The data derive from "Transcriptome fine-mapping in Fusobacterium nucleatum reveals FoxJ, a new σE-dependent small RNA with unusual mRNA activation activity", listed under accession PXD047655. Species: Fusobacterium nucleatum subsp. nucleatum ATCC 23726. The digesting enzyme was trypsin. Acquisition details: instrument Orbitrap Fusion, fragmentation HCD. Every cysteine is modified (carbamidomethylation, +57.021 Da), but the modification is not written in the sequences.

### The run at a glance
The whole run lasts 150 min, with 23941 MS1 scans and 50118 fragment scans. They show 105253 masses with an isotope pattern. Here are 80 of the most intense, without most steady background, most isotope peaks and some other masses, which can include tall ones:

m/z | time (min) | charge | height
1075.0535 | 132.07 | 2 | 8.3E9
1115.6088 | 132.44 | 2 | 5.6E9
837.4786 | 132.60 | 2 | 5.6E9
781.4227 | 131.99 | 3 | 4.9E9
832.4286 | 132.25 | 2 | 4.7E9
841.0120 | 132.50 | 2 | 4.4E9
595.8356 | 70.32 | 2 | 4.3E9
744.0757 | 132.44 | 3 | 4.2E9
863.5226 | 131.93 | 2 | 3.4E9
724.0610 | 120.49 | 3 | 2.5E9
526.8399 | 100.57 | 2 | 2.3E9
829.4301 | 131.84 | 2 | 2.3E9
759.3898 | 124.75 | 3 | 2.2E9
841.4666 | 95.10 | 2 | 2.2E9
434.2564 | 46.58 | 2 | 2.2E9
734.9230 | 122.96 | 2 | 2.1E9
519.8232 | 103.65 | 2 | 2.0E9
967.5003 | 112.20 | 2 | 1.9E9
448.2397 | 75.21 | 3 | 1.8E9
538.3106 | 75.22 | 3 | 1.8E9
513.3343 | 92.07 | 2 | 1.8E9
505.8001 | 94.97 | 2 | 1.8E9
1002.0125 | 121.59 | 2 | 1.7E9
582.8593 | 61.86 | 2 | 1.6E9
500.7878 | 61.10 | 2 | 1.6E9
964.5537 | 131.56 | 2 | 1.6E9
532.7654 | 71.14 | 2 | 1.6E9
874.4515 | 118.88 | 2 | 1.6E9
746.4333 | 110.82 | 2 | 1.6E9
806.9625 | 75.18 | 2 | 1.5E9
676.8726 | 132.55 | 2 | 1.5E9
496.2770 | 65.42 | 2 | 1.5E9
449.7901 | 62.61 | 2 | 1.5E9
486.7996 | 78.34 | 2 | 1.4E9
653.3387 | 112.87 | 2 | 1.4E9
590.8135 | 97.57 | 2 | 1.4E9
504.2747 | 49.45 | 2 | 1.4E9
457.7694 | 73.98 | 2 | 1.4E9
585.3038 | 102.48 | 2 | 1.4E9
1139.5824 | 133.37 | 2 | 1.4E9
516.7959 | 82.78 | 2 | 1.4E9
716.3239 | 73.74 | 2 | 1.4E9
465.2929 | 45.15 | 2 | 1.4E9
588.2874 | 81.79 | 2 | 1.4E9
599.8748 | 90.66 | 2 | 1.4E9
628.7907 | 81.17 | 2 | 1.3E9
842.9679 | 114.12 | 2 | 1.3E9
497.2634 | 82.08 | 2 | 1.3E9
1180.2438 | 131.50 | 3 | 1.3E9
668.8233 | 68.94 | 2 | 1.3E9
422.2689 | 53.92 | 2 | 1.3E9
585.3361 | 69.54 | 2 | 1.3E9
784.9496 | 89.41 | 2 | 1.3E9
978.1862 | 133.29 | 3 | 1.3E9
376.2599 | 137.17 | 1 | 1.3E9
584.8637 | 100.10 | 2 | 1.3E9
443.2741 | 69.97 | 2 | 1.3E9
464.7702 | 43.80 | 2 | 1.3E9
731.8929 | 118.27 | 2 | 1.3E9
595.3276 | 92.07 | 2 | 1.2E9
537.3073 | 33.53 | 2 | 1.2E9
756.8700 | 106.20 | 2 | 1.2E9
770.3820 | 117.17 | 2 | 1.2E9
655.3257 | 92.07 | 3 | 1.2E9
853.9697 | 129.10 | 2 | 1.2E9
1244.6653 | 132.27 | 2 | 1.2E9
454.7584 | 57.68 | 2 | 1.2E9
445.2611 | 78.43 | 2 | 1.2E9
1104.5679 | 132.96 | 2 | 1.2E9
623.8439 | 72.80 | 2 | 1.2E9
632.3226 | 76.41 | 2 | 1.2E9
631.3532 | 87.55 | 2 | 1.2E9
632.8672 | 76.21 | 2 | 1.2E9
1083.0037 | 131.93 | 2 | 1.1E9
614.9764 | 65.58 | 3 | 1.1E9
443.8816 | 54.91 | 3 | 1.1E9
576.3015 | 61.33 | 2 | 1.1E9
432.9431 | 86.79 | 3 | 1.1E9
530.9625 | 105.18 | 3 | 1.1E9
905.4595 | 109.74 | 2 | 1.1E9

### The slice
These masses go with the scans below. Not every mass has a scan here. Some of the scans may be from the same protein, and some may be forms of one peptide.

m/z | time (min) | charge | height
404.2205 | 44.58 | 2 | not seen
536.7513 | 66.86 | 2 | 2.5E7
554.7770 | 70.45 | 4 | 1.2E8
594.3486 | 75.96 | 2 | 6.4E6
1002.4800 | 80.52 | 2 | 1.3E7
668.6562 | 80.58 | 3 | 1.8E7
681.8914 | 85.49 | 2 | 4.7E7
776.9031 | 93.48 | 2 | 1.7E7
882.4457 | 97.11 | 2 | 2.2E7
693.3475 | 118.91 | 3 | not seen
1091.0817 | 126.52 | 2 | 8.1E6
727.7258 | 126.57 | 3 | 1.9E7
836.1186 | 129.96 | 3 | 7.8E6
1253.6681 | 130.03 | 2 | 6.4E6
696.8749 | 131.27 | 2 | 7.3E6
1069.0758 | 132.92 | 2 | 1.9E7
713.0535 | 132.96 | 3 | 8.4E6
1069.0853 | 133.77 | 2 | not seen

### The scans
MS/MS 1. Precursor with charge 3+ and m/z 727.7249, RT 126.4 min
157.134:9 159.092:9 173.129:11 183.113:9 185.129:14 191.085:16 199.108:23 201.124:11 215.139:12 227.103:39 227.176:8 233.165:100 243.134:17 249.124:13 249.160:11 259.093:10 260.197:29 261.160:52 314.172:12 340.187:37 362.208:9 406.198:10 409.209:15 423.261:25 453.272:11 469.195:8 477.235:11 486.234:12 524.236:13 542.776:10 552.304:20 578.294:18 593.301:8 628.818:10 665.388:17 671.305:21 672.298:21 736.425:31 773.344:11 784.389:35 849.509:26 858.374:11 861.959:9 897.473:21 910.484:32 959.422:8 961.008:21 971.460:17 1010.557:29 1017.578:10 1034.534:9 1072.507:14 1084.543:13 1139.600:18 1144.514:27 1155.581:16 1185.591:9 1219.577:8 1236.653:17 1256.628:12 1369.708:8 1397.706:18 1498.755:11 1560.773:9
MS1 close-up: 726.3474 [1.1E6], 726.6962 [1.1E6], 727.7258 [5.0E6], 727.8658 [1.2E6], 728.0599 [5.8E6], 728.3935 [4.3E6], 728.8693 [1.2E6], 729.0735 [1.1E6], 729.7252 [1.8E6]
Peptide call: IFTPSSREDWLLALEYIK (0.99)
From: PH domain-containing protein (HMPREF0397_0053, D5RA18)
Fragment matches:
157.134 9 none
159.092 9 imm W
173.129 11 none
183.113 9 none
185.129 14 none
191.085 16 none
199.108 23 none
201.124 11 none
215.139 12 none
227.103 39 none
227.176 8 none
233.165 100 a2+
243.134 17 none
249.124 13 none
249.160 11 none
259.093 10 none
260.197 29 y2+
261.160 52 b2+
314.172 12 ALE internal
340.187 37 none
362.208 9 b3+
406.198 10 LEY internal
409.209 15 none
423.261 25 y3+
453.272 11 none
469.195 8 none
477.235 11 ALEY internal
486.234 12 none
524.236 13 none
542.776 10 none
552.304 20 y4+
578.294 18 none
593.301 8 none
628.818 10 none
665.388 17 y5+
671.305 21 none
672.298 21 PSSRED internal
736.425 31 y6+
773.344 11 none
784.389 35 none
849.509 26 y7+
858.374 11 none
861.959 9 y14++
897.473 21 none
910.484 32 y15++
959.422 8 none
961.008 21 y16++
971.460 17 none
1010.557 29 none
1017.578 10 none
1034.534 9 y17++
1072.507 14 none
1084.543 13 none
1139.600 18 none
1144.514 27 none
1155.581 16 none
1185.591 9 none
1219.577 8 b10+
1236.653 17 none
1256.628 12 none
1369.708 8 none
1397.706 18 none
1498.755 11 none
1560.773 9 none

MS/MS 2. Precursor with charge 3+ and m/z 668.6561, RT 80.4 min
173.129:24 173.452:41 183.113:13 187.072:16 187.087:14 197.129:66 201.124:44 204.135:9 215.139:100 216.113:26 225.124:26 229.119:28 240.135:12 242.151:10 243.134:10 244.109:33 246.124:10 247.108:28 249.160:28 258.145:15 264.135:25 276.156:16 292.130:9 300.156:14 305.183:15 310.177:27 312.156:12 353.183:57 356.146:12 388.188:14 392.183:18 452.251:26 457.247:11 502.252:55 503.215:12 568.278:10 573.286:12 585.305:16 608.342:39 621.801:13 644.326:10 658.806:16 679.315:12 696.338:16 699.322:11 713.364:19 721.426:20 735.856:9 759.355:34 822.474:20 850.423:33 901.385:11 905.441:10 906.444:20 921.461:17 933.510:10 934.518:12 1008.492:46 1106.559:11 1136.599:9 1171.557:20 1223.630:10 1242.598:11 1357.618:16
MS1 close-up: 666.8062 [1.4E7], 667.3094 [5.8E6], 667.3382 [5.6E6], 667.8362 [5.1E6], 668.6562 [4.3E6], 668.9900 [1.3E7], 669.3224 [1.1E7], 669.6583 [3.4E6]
Peptide call: EIQYLDAYSAHQQFYK (0.99)
From: PH domain-containing protein (HMPREF0397_0053, D5RA18)
Fragment matches:
173.129 24 none
173.452 41 none
183.113 13 none
187.072 16 none
187.087 14 none
197.129 66 none
201.124 44 none
204.135 9 none
215.139 100 a2+
216.113 26 none
225.124 26 b2-H2O+
229.119 28 none
240.135 12 none
242.151 10 none
243.134 10 b2+
244.109 33 none
246.124 10 none
247.108 28 none
249.160 28 none
258.145 15 none
264.135 25 none
276.156 16 none
292.130 9 none
300.156 14 LDA internal
305.183 15 none
310.177 27 y2+
312.156 12 none
353.183 57 b3-H2O+
356.146 12 none
388.188 14 none
392.183 18 YLD internal
452.251 26 none
457.247 11 y3+
502.252 55 none
503.215 12 none
568.278 10 y4-NH3+
573.286 12 none
585.305 16 y4+
608.342 39 none
621.801 13 y10++
644.326 10 none
658.806 16 none
679.315 12 y11++
696.338 16 y5-NH3+
699.322 11 none
713.364 19 y5+
721.426 20 none
735.856 9 y12++
759.355 34 none
822.474 20 none
850.423 33 y6+
901.385 11 none
905.441 10 none
906.444 20 none
921.461 17 y7+
933.510 10 none
934.518 12 none
1008.492 46 y8+
1106.559 11 none
1136.599 9 none
1171.557 20 y9+
1223.630 10 none
1242.598 11 y10+
1357.618 16 y11+

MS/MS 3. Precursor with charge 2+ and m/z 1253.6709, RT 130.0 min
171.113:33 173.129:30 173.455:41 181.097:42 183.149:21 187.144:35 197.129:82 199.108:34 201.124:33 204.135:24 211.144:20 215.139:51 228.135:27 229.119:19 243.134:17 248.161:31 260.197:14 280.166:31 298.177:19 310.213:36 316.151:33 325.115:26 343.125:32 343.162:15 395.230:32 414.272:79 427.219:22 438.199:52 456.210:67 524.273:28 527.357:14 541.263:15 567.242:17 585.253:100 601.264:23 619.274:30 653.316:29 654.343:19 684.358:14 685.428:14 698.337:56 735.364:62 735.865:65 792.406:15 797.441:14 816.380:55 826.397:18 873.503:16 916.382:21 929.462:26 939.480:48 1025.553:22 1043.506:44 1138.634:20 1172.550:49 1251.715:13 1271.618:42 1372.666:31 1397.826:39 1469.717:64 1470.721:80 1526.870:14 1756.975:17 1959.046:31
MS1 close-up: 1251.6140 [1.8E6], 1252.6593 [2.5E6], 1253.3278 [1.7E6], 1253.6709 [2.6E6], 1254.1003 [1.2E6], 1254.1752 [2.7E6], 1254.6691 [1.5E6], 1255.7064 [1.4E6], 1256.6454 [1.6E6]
Peptide call: SIDASYIMVEPLSKEEILDLLK (0.90)
From: PH domain-containing protein (HMPREF0397_0053, D5RA18)
Fragment matches:
171.113 33 none
173.129 30 a2+
173.455 41 none
181.097 42 none
183.149 21 none
187.144 35 none
197.129 82 none
199.108 34 none
201.124 33 b2+
204.135 24 none
211.144 20 none
215.139 51 none
228.135 27 none
229.119 19 none
243.134 17 none
248.161 31 none
260.197 14 y2+
280.166 31 none
298.177 19 none
310.213 36 none
316.151 33 b3+
325.115 26 none
343.125 32 none
343.162 15 none
395.230 32 none
414.272 79 none
427.219 22 none
438.199 52 none
456.210 67 b5-H2O+
524.273 28 none
527.357 14 none
541.263 15 none
567.242 17 none
585.253 100 none
601.264 23 none
619.274 30 b6-H2O+
653.316 29 none
654.343 19 none
684.358 14 none
685.428 14 none
698.337 56 none
735.364 62 none
735.865 65 none
792.406 15 none
797.441 14 none
816.380 55 none
826.397 18 none
873.503 16 none
916.382 21 none
929.462 26 none
939.480 48 none
1025.553 22 none
1043.506 44 none
1138.634 20 none
1172.550 49 none
1251.715 13 none
1271.618 42 none
1372.666 31 none
1397.826 39 y12+
1469.717 64 none
1470.721 80 none
1526.870 14 y13+
1756.975 17 y15+
1959.046 31 none

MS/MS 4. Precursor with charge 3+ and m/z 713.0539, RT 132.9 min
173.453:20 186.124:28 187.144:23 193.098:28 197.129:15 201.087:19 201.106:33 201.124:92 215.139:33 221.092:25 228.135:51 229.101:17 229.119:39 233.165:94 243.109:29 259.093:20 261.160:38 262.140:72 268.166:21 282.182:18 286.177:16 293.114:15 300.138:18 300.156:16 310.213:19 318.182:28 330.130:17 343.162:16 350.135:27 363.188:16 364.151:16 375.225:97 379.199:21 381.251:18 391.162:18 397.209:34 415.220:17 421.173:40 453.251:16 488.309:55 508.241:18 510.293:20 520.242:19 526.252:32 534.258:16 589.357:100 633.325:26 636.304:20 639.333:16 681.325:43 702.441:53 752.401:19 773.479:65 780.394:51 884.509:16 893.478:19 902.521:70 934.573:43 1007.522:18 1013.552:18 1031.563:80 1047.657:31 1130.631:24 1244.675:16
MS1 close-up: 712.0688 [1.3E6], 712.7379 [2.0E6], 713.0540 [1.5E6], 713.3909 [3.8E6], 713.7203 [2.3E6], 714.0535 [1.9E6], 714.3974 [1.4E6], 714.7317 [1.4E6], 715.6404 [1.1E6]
Peptide call: FLGYEAVLNVEEALTILDK (0.99)
From: PH domain-containing protein (HMPREF0397_0053, D5RA18)
Fragment matches:
173.453 20 none
186.124 28 none
187.144 23 LT-CO internal
193.098 28 GY-CO internal
197.129 15 LT-H2O internal
201.087 19 EA internal
201.106 33 none
201.124 92 VE-CO internal
215.139 33 LT internal
221.092 25 GY internal
228.135 51 LN internal
229.101 17 none
229.119 39 VE internal
233.165 94 a2+
243.109 29 none
259.093 20 EE internal
261.160 38 b2+
262.140 72 y2+
268.166 21 none
282.182 18 none
286.177 16 y5-H2O++
293.114 15 YE internal
300.138 18 none
300.156 16 EAV internal
310.213 19 none
318.182 28 b3+
330.130 17 EEA internal
343.162 16 NVE internal
350.135 27 GYE internal
363.188 16 none
364.151 16 YEA internal
375.225 97 y3+
379.199 21 none
381.251 18 none
391.162 18 none
397.209 34 none
415.220 17 EALT internal
421.173 40 GYEA internal
453.251 16 none
488.309 55 y4+
508.241 18 none
510.293 20 none
520.242 19 none
526.252 32 none
534.258 16 none
589.357 100 y5+
633.325 26 none
636.304 20 none
639.333 16 none
681.325 43 b6+
702.441 53 y6+
752.401 19 a7+
773.479 65 y7+
780.394 51 b7+
884.509 16 y8-H2O+
893.478 19 b8+
902.521 70 y8+
934.573 43 none
1007.522 18 b9+
1013.552 18 y9-H2O+
1031.563 80 y9+
1047.657 31 none
1130.631 24 y10+
1244.675 16 y11+

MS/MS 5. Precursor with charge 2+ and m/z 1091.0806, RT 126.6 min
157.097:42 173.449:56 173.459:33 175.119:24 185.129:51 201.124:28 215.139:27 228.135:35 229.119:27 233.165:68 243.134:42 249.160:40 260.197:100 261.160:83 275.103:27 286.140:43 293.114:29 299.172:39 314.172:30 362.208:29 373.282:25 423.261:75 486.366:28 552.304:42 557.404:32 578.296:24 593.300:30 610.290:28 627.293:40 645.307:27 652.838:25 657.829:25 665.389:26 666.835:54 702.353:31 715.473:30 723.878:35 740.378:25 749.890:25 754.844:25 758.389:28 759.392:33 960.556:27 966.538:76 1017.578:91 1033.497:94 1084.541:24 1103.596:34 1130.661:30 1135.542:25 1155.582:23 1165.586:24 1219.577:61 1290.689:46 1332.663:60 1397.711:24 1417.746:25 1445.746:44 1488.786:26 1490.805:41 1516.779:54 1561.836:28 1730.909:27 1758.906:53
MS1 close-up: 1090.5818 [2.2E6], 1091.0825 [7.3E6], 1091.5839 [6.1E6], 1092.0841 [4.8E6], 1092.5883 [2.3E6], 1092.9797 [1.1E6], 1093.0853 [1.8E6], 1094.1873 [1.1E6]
The same neutral mass as scan 1, at another charge and at about the same time. Recurring here: scan 1's b2+, b3+, b10+, y2+, y3+, y4+ and y5+.
Peptide call: IFTPSSREDWLLALEYIK (0.99)
From: PH domain-containing protein (HMPREF0397_0053, D5RA18)
Fragment matches:
157.097 42 none
173.449 56 none
173.459 33 none
175.119 24 none
185.129 51 none
201.124 28 none
215.139 27 none
228.135 35 none
229.119 27 none
233.165 68 a2+
243.134 42 none
249.160 40 none
260.197 100 y2+
261.160 83 b2+
275.103 27 none
286.140 43 TPS internal
293.114 29 none
299.172 39 none
314.172 30 ALE internal
362.208 29 b3+
373.282 25 none
423.261 75 y3+
486.366 28 none
552.304 42 y4+
557.404 32 none
578.296 24 none
593.300 30 none
610.290 28 b10++
627.293 40 none
645.307 27 none
652.838 25 none
657.829 25 b11-H2O++
665.389 26 y5+
666.835 54 b11++
702.353 31 none
715.473 30 none
723.878 35 none
740.378 25 none
749.890 25 b13-H2O++
754.844 25 none
758.389 28 none
759.392 33 none
960.556 27 none
966.538 76 none
1017.578 91 none
1033.497 94 b9+
1084.541 24 none
1103.596 34 none
1130.661 30 y9-H2O+
1135.542 25 none
1155.582 23 none
1165.586 24 none
1219.577 61 b10+
1290.689 46 none
1332.663 60 b11+
1397.711 24 none
1417.746 25 a12+
1445.746 44 b12+
1488.786 26 a13+
1490.805 41 none
1516.779 54 b13+
1561.836 28 none
1730.909 27 a15+
1758.906 53 b15+

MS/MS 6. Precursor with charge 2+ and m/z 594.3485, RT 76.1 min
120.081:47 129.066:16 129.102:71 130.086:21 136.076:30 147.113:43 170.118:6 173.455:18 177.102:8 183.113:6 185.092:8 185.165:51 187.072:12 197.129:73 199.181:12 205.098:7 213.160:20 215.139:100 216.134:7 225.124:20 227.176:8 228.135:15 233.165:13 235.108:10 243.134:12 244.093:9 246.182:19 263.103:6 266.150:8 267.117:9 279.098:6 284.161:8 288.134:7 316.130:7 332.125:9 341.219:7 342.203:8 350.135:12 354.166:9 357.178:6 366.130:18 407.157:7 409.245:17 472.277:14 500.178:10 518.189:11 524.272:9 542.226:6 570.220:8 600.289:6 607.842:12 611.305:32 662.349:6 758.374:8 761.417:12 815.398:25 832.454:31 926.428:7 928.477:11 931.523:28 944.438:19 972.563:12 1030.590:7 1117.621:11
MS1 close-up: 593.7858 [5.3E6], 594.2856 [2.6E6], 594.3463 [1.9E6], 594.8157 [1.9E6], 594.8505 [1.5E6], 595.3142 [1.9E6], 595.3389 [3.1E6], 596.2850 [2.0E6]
Peptide call: SKEEILDLLK (0.85) or SKEEIIDIIK (0.05)
From: PH domain-containing protein (HMPREF0397_0053, D5RA18)
Fragment matches (top candidate):
120.081 47 none
129.066 16 none
129.102 71 y1-H2O+
130.086 21 y1-NH3+
136.076 30 none
147.113 43 y1+
170.118 6 none
173.455 18 none
177.102 8 none
183.113 6 none
185.092 8 none
185.165 51 none
187.072 12 none
197.129 73 none
199.181 12 none
205.098 7 none
213.160 20 none
215.139 100 none
216.134 7 b2+
225.124 20 none
227.176 8 none
228.135 15 none
233.165 13 none
235.108 10 none
243.134 12 none
244.093 9 none
246.182 19 none
263.103 6 none
266.150 8 none
267.117 9 none
279.098 6 none
284.161 8 none
288.134 7 none
316.130 7 none
332.125 9 none
341.219 7 none
342.203 8 none
350.135 12 none
354.166 9 none
357.178 6 none
366.130 18 none
407.157 7 none
409.245 17 none
472.277 14 none
500.178 10 none
518.189 11 none
524.272 9 none
542.226 6 none
570.220 8 none
600.289 6 none
607.842 12 none
611.305 32 none
662.349 6 none
758.374 8 none
761.417 12 none
815.398 25 b7+
832.454 31 none
926.428 7 none
928.477 11 none
931.523 28 none
944.438 19 none
972.563 12 y8+
1030.590 7 none
1117.621 11 none
Probable co-eluting peptide: EIEGFSDYVK (2+), giving b2+ 243.134, y2+ 246.182, y3+ 409.245, y4+ 524.272, y5+ 611.305, y6+ 758.374, y8+ 944.438

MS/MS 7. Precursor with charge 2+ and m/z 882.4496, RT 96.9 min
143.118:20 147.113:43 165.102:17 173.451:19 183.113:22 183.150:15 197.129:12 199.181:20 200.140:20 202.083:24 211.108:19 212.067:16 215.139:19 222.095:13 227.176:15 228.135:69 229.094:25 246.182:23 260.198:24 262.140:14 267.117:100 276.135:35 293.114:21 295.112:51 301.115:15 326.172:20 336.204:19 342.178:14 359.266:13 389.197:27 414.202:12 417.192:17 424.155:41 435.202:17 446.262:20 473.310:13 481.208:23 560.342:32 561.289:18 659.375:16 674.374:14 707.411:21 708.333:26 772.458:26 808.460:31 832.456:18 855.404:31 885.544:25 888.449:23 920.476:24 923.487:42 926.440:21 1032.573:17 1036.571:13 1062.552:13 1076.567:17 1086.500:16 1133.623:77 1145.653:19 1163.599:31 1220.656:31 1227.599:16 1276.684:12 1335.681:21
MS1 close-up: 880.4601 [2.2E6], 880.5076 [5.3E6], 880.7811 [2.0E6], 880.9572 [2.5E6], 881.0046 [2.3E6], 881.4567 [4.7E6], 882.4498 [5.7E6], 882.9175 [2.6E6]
Peptide call: INNSDSPIDTFSNIVK (0.90)
From: PH domain-containing protein (HMPREF0397_0053, D5RA18)
Fragment matches:
143.118 20 none
147.113 43 y1+
165.102 17 none
173.451 19 none
183.113 22 none
183.150 15 none
197.129 12 none
199.181 20 none
200.140 20 a2+
202.083 24 none
211.108 19 b2-NH3+
212.067 16 none
215.139 19 none
222.095 13 none
227.176 15 none
228.135 69 b2+
229.094 25 none
246.182 23 y2+
260.198 24 none
262.140 14 none
267.117 100 none
276.135 35 none
293.114 21 none
295.112 51 none
301.115 15 none
326.172 20 PID internal
336.204 19 none
342.178 14 b3+
359.266 13 y3+
389.197 27 none
414.202 12 none
417.192 17 none
424.155 41 none
435.202 17 none
446.262 20 none
473.310 13 y4+
481.208 23 none
560.342 32 y5+
561.289 18 none
659.375 16 none
674.374 14 none
707.411 21 y6+
708.333 26 none
772.458 26 none
808.460 31 y7+
832.456 18 none
855.404 31 none
885.544 25 none
888.449 23 none
920.476 24 none
923.487 42 y8+
926.440 21 none
1032.573 17 none
1036.571 13 y9+
1062.552 13 none
1076.567 17 none
1086.500 16 none
1133.623 77 y10+
1145.653 19 none
1163.599 31 none
1220.656 31 y11+
1227.599 16 none
1276.684 12 none
1335.681 21 y12+

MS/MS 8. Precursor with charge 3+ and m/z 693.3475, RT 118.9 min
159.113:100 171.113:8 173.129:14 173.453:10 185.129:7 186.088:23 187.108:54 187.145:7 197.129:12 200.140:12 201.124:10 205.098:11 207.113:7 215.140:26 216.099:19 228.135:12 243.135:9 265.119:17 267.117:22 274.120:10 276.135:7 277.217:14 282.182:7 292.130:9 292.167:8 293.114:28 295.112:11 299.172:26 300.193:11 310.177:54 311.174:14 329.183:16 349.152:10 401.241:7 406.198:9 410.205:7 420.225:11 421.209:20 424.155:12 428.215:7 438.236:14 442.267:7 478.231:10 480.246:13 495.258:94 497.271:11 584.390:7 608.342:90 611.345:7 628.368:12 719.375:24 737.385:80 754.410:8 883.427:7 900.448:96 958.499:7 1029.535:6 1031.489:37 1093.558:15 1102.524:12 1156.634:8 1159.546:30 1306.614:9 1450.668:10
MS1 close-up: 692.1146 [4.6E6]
Peptide call: SVLTNLGSFGAMYELGQYK (0.99)
From: Phosphoribosylformylglycinamidine cyclo-ligase (purM, D5RA28)
Fragment matches:
159.113 100 a2+
171.113 8 LG internal
173.129 14 none
173.453 10 none
185.129 7 none
186.088 23 GQ internal
187.108 54 b2+
187.145 7 LT-CO internal
197.129 12 LT-H2O internal
200.140 12 NL-CO internal
201.124 10 none
205.098 11 FG internal
207.113 7 none
215.140 26 LT internal
216.099 19 TN internal
228.135 12 NL internal
243.135 9 EL internal
265.119 17 YE-CO internal
267.117 22 MY-CO internal
274.120 10 none
276.135 7 FGA internal
277.217 14 none
282.182 7 b3-H2O+
292.130 9 QY internal
292.167 8 y2-H2O+
293.114 28 YE internal
295.112 11 MY internal
299.172 26 LGQ internal
300.193 11 b3+
310.177 54 y2+
311.174 14 LTN-H2O internal
329.183 16 LTN internal
349.152 10 GQY internal
401.241 7 b4+
406.198 9 YEL internal
410.205 7 none
420.225 11 y3-H2O+
421.209 20 y3-NH3+
424.155 12 MYE internal
428.215 7 ELGQ internal
438.236 14 y3+
442.267 7 LTNL internal
478.231 10 y4-NH3+
480.246 13 none
495.258 94 y4+
497.271 11 b5-H2O+
584.390 7 none
608.342 90 y5+
611.345 7 b6-NH3+
628.368 12 b6+
719.375 24 y6-H2O+
737.385 80 y6+
754.410 8 b8-H2O+
883.427 7 y7-NH3+
900.448 96 y7+
958.499 7 b10-H2O+
1029.535 6 b11-H2O+
1031.489 37 y8+
1093.558 15 none
1102.524 12 y9+
1156.634 8 none
1159.546 30 y10+
1306.614 9 y11+
1450.668 10 y13+

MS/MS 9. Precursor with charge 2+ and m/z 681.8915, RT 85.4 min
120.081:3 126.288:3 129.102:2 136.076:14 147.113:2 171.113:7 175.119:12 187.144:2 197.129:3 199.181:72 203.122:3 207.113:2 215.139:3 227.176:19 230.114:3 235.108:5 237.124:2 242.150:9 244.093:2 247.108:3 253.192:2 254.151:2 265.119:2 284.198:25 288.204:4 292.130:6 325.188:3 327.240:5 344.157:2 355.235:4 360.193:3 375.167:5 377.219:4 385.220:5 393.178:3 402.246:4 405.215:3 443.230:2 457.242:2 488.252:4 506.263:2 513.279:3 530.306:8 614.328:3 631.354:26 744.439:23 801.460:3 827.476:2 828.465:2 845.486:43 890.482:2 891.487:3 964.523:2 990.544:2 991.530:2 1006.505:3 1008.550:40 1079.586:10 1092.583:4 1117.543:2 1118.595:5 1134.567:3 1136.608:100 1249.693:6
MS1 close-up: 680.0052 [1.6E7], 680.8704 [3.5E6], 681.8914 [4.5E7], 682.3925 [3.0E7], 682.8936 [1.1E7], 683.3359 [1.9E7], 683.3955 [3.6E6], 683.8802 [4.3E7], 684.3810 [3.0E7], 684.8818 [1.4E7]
Peptide call: IIGAYTLTQNLR (0.99)
From: PH domain-containing protein (HMPREF0397_0053, D5RA18)
Fragment matches:
120.081 3 none
126.288 3 none
129.102 2 none
136.076 14 imm Y
147.113 2 none
171.113 7 IG internal
175.119 12 y1+
187.144 2 TL-CO internal
197.129 3 TL-H2O internal
199.181 72 a2+
203.122 3 none
207.113 2 AY-CO internal
215.139 3 TL internal
227.176 19 b2+
230.114 3 TQ internal
235.108 5 AY internal
237.124 2 YT-CO internal
242.150 9 IGA internal
244.093 2 none
247.108 3 YT-H2O internal
253.192 2 none
254.151 2 none
265.119 2 YT internal
284.198 25 b3+
288.204 4 y2+
292.130 6 GAY internal
325.188 3 none
327.240 5 a4+
344.157 2 TQN internal
355.235 4 b4+
360.193 3 none
375.167 5 none
377.219 4 none
385.220 5 y3-NH3+
393.178 3 GAYT internal
402.246 4 y3+
405.215 3 IGAY internal
443.230 2 none
457.242 2 LTQN internal
488.252 4 none
506.263 2 none
513.279 3 y4-NH3+
530.306 8 y4+
614.328 3 y5-NH3+
631.354 26 y5+
744.439 23 y6+
801.460 3 none
827.476 2 y7-H2O+
828.465 2 y7-NH3+
845.486 43 y7+
890.482 2 none
891.487 3 none
964.523 2 none
990.544 2 y8-H2O+
991.530 2 y8-NH3+
1006.505 3 none
1008.550 40 y8+
1079.586 10 y9+
1092.583 4 none
1117.543 2 none
1118.595 5 y10-H2O+
1134.567 3 none
1136.608 100 y10+
1249.693 6 y11+

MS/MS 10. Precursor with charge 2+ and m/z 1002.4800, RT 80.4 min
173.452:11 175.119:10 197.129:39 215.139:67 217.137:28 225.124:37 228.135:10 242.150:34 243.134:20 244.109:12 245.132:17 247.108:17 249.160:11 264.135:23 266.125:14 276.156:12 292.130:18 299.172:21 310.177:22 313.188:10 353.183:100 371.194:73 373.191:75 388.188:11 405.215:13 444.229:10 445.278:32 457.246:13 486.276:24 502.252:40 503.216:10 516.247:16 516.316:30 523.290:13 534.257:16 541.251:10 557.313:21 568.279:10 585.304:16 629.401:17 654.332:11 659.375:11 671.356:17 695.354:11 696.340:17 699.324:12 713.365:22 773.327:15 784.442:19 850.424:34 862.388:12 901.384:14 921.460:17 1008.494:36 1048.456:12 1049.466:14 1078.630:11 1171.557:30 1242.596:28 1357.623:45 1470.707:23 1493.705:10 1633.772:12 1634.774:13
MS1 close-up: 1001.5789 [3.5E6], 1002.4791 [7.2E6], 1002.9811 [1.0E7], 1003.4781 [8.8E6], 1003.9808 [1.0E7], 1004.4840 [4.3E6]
Same neutral mass as scan 2, in a different charge state and at about the same time. Recurring here: that scan's y4+, y5+, y6+, y7+, y8+, y9+, y10+ and y11+.
Peptide call: EIQYLDAYSAHQQFYK (0.99)
From: PH domain-containing protein (HMPREF0397_0053, D5RA18)
Fragment matches:
173.452 11 none
175.119 10 none
197.129 39 none
215.139 67 a2+
217.137 28 none
225.124 37 b2-H2O+
228.135 10 none
242.150 34 IQ internal
243.134 20 b2+
244.109 12 none
245.132 17 none
247.108 17 none
249.160 11 none
264.135 23 QY-CO internal
266.125 14 HQ internal
276.156 12 none
292.130 18 QY internal
299.172 21 none
310.177 22 y2+
313.188 10 none
353.183 100 b3-H2O+
371.194 73 b3+
373.191 75 none
388.188 11 none
405.215 13 IQY internal
444.229 10 none
445.278 32 none
457.246 13 y3+
486.276 24 none
502.252 40 none
503.216 10 none
516.247 16 b4-H2O+
516.316 30 none
523.290 13 none
534.257 16 b4+
541.251 10 HQQF internal
557.313 21 none
568.279 10 y4-NH3+
585.304 16 y4+
629.401 17 none
654.332 11 none
659.375 11 none
671.356 17 none
695.354 11 none
696.340 17 y5-NH3+
699.324 12 none
713.365 22 y5+
773.327 15 none
784.442 19 none
850.424 34 y6+
862.388 12 none
901.384 14 none
921.460 17 y7+
1008.494 36 y8+
1048.456 12 none
1049.466 14 none
1078.630 11 none
1171.557 30 y9+
1242.596 28 y10+
1357.623 45 y11+
1470.707 23 y12+
1493.705 10 none
1633.772 12 y13+
1634.774 13 y13+ isotope

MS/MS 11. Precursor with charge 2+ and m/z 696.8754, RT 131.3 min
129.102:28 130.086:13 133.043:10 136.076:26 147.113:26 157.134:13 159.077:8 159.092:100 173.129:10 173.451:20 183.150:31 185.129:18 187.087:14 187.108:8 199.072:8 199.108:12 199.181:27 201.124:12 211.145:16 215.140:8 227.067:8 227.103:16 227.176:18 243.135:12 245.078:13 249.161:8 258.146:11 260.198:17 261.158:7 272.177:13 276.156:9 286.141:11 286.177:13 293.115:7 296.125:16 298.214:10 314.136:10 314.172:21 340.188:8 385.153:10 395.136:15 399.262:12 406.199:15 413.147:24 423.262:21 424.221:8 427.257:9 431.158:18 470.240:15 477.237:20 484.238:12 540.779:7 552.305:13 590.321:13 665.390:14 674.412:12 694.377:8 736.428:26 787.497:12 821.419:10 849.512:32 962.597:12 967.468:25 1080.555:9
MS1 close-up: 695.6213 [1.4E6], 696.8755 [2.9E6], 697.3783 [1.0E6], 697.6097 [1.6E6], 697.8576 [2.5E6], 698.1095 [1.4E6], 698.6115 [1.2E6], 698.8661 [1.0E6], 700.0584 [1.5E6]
Relative to scan 5, this peptide measures about 788.41 Da lighter. The peaks in common include scan 5's y2+, y3+, y4+ and y5+. Shifted by that mass: that scan's b10+ to 431.158 (b3+ here).
Peptide call: EDWLLALEYIK (0.99)
From: PH domain-containing protein (HMPREF0397_0053, D5RA18)
Fragment matches:
129.102 28 y1-H2O+
130.086 13 y1-NH3+
133.043 10 none
136.076 26 imm Y
147.113 26 y1+
157.134 13 none
159.077 8 none
159.092 100 imm W
173.129 10 none
173.451 20 none
183.150 31 none
185.129 18 none
187.087 14 none
187.108 8 none
199.072 8 none
199.108 12 none
199.181 27 none
201.124 12 none
211.145 16 none
215.140 8 none
227.067 8 b2-H2O+
227.103 16 none
227.176 18 none
243.135 12 none
245.078 13 b2+
249.161 8 none
258.146 11 none
260.198 17 y2+
261.158 7 none
272.177 13 none
276.156 9 none
286.141 11 none
286.177 13 none
293.115 7 none
296.125 16 none
298.214 10 LLA internal
314.136 10 none
314.172 21 ALE internal
340.188 8 none
385.153 10 none
395.136 15 none
399.262 12 none
406.199 15 LEY internal
413.147 24 b3-H2O+
423.262 21 y3+
424.221 8 none
427.257 9 LALE internal
431.158 18 b3+
470.240 15 none
477.237 20 ALEY internal
484.238 12 none
540.779 7 none
552.305 13 y4+
590.321 13 none
665.390 14 y5+
674.412 12 none
694.377 8 none
736.428 26 y6+
787.497 12 none
821.419 10 none
849.512 32 y7+
962.597 12 y8+
967.468 25 none
1080.555 9 none

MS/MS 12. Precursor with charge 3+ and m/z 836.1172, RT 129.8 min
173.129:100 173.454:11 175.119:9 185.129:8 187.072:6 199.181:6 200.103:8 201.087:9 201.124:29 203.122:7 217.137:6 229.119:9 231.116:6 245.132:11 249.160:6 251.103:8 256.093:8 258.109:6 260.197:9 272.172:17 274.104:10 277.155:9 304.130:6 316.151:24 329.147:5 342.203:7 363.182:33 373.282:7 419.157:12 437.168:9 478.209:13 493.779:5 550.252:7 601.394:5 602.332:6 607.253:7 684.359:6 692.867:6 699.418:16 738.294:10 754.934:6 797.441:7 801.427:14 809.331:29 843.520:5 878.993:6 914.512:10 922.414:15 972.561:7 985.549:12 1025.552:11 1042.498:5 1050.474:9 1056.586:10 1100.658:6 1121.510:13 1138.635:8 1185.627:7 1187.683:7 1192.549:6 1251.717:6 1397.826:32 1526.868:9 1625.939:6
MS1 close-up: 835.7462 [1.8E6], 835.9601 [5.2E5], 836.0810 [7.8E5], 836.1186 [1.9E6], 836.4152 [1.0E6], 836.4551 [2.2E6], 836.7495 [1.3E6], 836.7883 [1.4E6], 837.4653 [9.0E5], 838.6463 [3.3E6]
The same neutral mass as scan 3, at another charge and at about the same time. Recurring here: scan 3's b2+, b3+, y2+, y12+ and y13+.
Peptide call: SIDASYIMVEPLSKEEILDLLK (0.99)
From: PH domain-containing protein (HMPREF0397_0053, D5RA18)
Fragment matches:
173.129 100 a2+
173.454 11 none
175.119 9 none
185.129 8 none
187.072 6 none
199.181 6 none
200.103 8 none
201.087 9 none
201.124 29 b2+
203.122 7 none
217.137 6 none
229.119 9 none
231.116 6 none
245.132 11 none
249.160 6 none
251.103 8 none
256.093 8 DAS-H2O internal
258.109 6 none
260.197 9 y2+
272.172 17 none
274.104 10 DAS internal
277.155 9 none
304.130 6 none
316.151 24 b3+
329.147 5 none
342.203 7 ILD internal
363.182 33 none
373.282 7 y3+
419.157 12 none
437.168 9 DASY internal
478.209 13 none
493.779 5 none
550.252 7 none
601.394 5 y5+
602.332 6 none
607.253 7 none
684.359 6 PLSKEE internal
692.867 6 none
699.418 16 y12++
738.294 10 none
754.934 6 y13-H2O++
797.441 7 none
801.427 14 none
809.331 29 none
843.520 5 y7+
878.993 6 y15++
914.512 10 none
922.414 15 none
972.561 7 y8+
985.549 12 none
1025.552 11 none
1042.498 5 none
1050.474 9 none
1056.586 10 none
1100.658 6 y9+
1121.510 13 none
1138.635 8 none
1185.627 7 none
1187.683 7 y10+
1192.549 6 none
1251.717 6 none
1397.826 32 y12+
1526.868 9 y13+
1625.939 6 y14+
Probable co-eluting peptide: KGTPFAAQIAAEQAAQIAMENGMR (3+), giving y1+ 175.119, y3+ 363.182, b6+ 602.332, b8+ 801.427, b9+ 914.512, b10+ 985.549, b11+ 1056.586, b12+ 1185.627

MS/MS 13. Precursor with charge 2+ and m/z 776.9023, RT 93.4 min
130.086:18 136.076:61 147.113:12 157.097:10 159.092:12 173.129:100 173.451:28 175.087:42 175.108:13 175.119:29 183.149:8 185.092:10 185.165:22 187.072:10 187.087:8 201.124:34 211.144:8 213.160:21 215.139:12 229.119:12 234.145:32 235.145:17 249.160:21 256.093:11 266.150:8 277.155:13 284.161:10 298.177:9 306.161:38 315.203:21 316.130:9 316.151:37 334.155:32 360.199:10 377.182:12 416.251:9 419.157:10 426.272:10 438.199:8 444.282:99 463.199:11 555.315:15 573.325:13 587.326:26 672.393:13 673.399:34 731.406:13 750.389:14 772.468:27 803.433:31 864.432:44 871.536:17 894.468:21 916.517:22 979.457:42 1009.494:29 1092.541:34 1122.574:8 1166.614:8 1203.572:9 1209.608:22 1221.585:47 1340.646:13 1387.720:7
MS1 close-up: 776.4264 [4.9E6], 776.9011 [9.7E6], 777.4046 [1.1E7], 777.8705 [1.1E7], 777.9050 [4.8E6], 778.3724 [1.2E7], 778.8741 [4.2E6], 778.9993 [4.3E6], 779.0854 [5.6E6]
Relative to scan 3, the neutral mass is about 953.54 Da lighter. Recurring here: that scan's b2+ and b3+. Shifted by that mass: that scan's y12+ to 444.282 (y4+ here), y13+ to 573.325 (y5+ here), y15+ to 803.433 (y7+ here).
Peptide call: SIDASYIMVEPLSK (0.99)
From: PH domain-containing protein (HMPREF0397_0053, D5RA18)
Fragment matches:
130.086 18 y1-NH3+
136.076 61 imm Y
147.113 12 y1+
157.097 10 none
159.092 12 none
173.129 100 a2+
173.451 28 none
175.087 42 none
175.108 13 none
175.119 29 none
183.149 8 none
185.092 10 none
185.165 22 none
187.072 10 none
187.087 8 none
201.124 34 b2+
211.144 8 none
213.160 21 none
215.139 12 none
229.119 12 none
234.145 32 y2+
235.145 17 none
249.160 21 none
256.093 11 none
266.150 8 none
277.155 13 none
284.161 10 none
298.177 9 PLS internal
306.161 38 none
315.203 21 none
316.130 9 none
316.151 37 b3+
334.155 32 none
360.199 10 none
377.182 12 none
416.251 9 none
419.157 10 none
426.272 10 y4-H2O+
438.199 8 none
444.282 99 y4+
463.199 11 none
555.315 15 y5-H2O+
573.325 13 y5+
587.326 26 none
672.393 13 y6+
673.399 34 none
731.406 13 none
750.389 14 none
772.468 27 none
803.433 31 y7+
864.432 44 none
871.536 17 none
894.468 21 none
916.517 22 y8+
979.457 42 none
1009.494 29 none
1092.541 34 none
1122.574 8 none
1166.614 8 y10+
1203.572 9 none
1209.608 22 none
1221.585 47 none
1340.646 13 none
1387.720 7 none
Probable co-eluting peptide: FWEIDNYGGIGQR (2+), giving y1+ 175.119, b2+ 334.155, y3+ 360.199, b3+ 463.199, y6+ 587.326, y7+ 750.389, y8+ 864.432, y9+ 979.457, y10+ 1092.541, y11+ 1221.585

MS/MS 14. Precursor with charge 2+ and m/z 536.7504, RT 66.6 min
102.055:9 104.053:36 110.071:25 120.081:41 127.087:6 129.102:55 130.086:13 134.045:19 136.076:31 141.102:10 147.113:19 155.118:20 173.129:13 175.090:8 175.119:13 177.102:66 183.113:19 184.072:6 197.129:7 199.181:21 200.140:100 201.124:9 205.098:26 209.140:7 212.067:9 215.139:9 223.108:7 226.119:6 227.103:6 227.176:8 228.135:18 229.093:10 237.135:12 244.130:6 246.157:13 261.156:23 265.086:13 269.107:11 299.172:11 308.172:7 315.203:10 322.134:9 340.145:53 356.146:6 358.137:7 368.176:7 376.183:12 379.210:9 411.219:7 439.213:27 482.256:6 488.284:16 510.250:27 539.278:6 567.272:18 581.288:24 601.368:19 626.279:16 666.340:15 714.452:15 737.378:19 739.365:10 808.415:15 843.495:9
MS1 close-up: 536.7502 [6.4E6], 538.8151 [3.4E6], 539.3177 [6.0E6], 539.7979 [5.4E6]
Peptide call: GFELSYDNK (0.99)
From: PH domain-containing protein (HMPREF0397_0053, D5RA18)
Fragment matches:
102.055 9 imm E
104.053 36 none
110.071 25 none
120.081 41 imm F
127.087 6 none
129.102 55 y1-H2O+
130.086 13 y1-NH3+
134.045 19 none
136.076 31 imm Y
141.102 10 none
147.113 19 y1+
155.118 20 none
173.129 13 none
175.090 8 none
175.119 13 none
177.102 66 a2+
183.113 19 none
184.072 6 none
197.129 7 none
199.181 21 none
200.140 100 none
201.124 9 none
205.098 26 b2+
209.140 7 none
212.067 9 none
215.139 9 none
223.108 7 none
226.119 6 none
227.103 6 none
227.176 8 none
228.135 18 none
229.093 10 none
237.135 12 none
244.130 6 y2-NH3+
246.157 13 none
261.156 23 y2+
265.086 13 none
269.107 11 none
299.172 11 none
308.172 7 none
315.203 10 none
322.134 9 none
340.145 53 none
356.146 6 none
358.137 7 none
368.176 7 none
376.183 12 y3+
379.210 9 none
411.219 7 none
439.213 27 none
482.256 6 none
488.284 16 none
510.250 27 none
539.278 6 none
567.272 18 none
581.288 24 none
601.368 19 none
626.279 16 y5+
666.340 15 none
714.452 15 none
737.378 19 none
739.365 10 y6+
808.415 15 none
843.495 9 none

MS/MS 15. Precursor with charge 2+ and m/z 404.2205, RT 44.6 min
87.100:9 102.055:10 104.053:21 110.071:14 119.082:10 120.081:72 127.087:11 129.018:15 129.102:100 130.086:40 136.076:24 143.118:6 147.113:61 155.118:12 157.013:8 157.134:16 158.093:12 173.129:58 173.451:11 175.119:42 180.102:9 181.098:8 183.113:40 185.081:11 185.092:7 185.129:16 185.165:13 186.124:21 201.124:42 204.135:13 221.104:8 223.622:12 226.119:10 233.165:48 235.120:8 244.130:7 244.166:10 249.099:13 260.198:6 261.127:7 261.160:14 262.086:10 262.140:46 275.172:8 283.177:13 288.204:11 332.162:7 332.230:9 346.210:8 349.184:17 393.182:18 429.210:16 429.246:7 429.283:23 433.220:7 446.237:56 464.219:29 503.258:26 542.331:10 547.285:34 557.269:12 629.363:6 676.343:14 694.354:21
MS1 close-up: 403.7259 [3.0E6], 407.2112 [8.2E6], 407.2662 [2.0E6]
Peptide call: IFTPSSR (0.98)
From: PH domain-containing protein (HMPREF0397_0053, D5RA18)
Fragment matches:
87.100 9 none
102.055 10 none
104.053 21 none
110.071 14 none
119.082 10 none
120.081 72 imm F
127.087 11 none
129.018 15 none
129.102 100 none
130.086 40 none
136.076 24 none
143.118 6 none
147.113 61 none
155.118 12 none
157.013 8 none
157.134 16 none
158.093 12 y1-NH3+
173.129 58 none
173.451 11 none
175.119 42 y1+
180.102 9 none
181.098 8 none
183.113 40 none
185.081 11 none
185.092 7 none
185.129 16 none
185.165 13 none
186.124 21 none
201.124 42 none
204.135 13 none
221.104 8 none
223.622 12 y4++
226.119 10 none
233.165 48 a2+
235.120 8 none
244.130 7 none
244.166 10 none
249.099 13 none
260.198 6 none
261.127 7 none
261.160 14 b2+
262.086 10 none
262.140 46 none
275.172 8 none
283.177 13 none
288.204 11 none
332.162 7 none
332.230 9 none
346.210 8 none
349.184 17 y3+
393.182 18 none
429.210 16 y4-NH3+
429.246 7 none
429.283 23 none
433.220 7 none
446.237 56 y4+
464.219 29 none
503.258 26 none
542.331 10 none
547.285 34 y5+
557.269 12 none
629.363 6 none
676.343 14 y6-H2O+
694.354 21 y6+

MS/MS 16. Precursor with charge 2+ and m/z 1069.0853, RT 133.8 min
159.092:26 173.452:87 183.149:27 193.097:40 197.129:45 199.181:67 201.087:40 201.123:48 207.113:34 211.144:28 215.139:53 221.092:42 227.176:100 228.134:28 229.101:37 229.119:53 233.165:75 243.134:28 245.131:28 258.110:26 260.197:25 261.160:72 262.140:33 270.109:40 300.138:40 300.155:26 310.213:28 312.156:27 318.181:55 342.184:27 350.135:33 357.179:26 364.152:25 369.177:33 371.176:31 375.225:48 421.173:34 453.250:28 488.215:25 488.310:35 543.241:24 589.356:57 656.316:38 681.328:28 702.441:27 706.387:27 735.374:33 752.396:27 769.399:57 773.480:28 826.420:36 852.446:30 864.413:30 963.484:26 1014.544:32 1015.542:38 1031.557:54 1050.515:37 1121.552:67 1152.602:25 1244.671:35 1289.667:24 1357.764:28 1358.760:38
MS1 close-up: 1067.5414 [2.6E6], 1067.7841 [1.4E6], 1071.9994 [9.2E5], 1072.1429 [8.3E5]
The same neutral mass as scan 4, in a different charge state. Recurring here: scan 4's y2+, y3+, y4+, y5+, y6+, y7+, y9+ and y11+.
Peptide call: FLGYEAVLNVEEALTILDK (0.90)
From: PH domain-containing protein (HMPREF0397_0053, D5RA18)
Fragment matches:
159.092 26 none
173.452 87 none
183.149 27 none
193.097 40 none
197.129 45 none
199.181 67 none
201.087 40 none
201.123 48 none
207.113 34 none
211.144 28 none
215.139 53 none
221.092 42 none
227.176 100 none
228.134 28 none
229.101 37 none
229.119 53 none
233.165 75 a2+
243.134 28 none
245.131 28 none
258.110 26 none
260.197 25 none
261.160 72 b2+
262.140 33 y2+
270.109 40 none
300.138 40 none
300.155 26 EAV internal
310.213 28 none
312.156 27 none
318.181 55 b3+
342.184 27 none
350.135 33 GYE internal
357.179 26 none
364.152 25 YEA internal
369.177 33 none
371.176 31 none
375.225 48 y3+
421.173 34 GYEA internal
453.250 28 none
488.215 25 none
488.310 35 y4+
543.241 24 none
589.356 57 y5+
656.316 38 none
681.328 28 b6+
702.441 27 y6+
706.387 27 none
735.374 33 none
752.396 27 none
769.399 57 none
773.480 28 y7+
826.420 36 none
852.446 30 none
864.413 30 none
963.484 26 none
1014.544 32 y9-NH3+
1015.542 38 y9-NH3+ isotope
1031.557 54 y9+
1050.515 37 none
1121.552 67 none
1152.602 25 none
1244.671 35 y11+
1289.667 24 none
1357.764 28 y12+
1358.760 38 y12+ isotope

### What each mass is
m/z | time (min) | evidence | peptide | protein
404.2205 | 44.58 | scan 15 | IFTPSSR | PH domain-containing protein (D5RA18)
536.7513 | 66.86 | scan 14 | GFELSYDNK | PH domain-containing protein (D5RA18)
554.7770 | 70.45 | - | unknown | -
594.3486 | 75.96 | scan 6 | SKEEILDLLK | PH domain-containing protein (D5RA18)
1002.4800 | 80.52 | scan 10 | EIQYLDAYSAHQQFYK | PH domain-containing protein (D5RA18)
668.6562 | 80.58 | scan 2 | EIQYLDAYSAHQQFYK | PH domain-containing protein (D5RA18)
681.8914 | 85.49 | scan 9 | IIGAYTLTQNLR | PH domain-containing protein (D5RA18)
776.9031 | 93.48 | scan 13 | SIDASYIMVEPLSK | PH domain-containing protein (D5RA18)
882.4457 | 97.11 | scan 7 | INNSDSPIDTFSNIVK | PH domain-containing protein (D5RA18)
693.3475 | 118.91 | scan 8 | SVLTNLGSFGAMYELGQYK | purM
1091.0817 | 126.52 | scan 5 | IFTPSSREDWLLALEYIK | PH domain-containing protein (D5RA18)
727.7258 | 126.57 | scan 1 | IFTPSSREDWLLALEYIK | PH domain-containing protein (D5RA18)
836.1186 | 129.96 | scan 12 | SIDASYIMVEPLSKEEILDLLK | PH domain-containing protein (D5RA18)
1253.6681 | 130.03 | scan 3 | SIDASYIMVEPLSKEEILDLLK | PH domain-containing protein (D5RA18)
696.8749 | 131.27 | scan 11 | EDWLLALEYIK | PH domain-containing protein (D5RA18)
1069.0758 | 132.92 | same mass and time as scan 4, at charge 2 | FLGYEAVLNVEEALTILDK | PH domain-containing protein (D5RA18)
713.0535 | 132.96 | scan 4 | FLGYEAVLNVEEALTILDK | PH domain-containing protein (D5RA18)
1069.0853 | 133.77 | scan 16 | FLGYEAVLNVEEALTILDK | PH domain-containing protein (D5RA18)

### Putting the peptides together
- Scans 1, 2, 3, 4, 5, 6, 7, 9, 10, 11, 12, 13, 14, 15 and 16: 11 peptides of PH domain-containing protein (HMPREF0397_0053, D5RA18). These scans cover residues 13-31, 68-76, 84-101, 171-202, 209-220 and 284-305 of its 305 residues.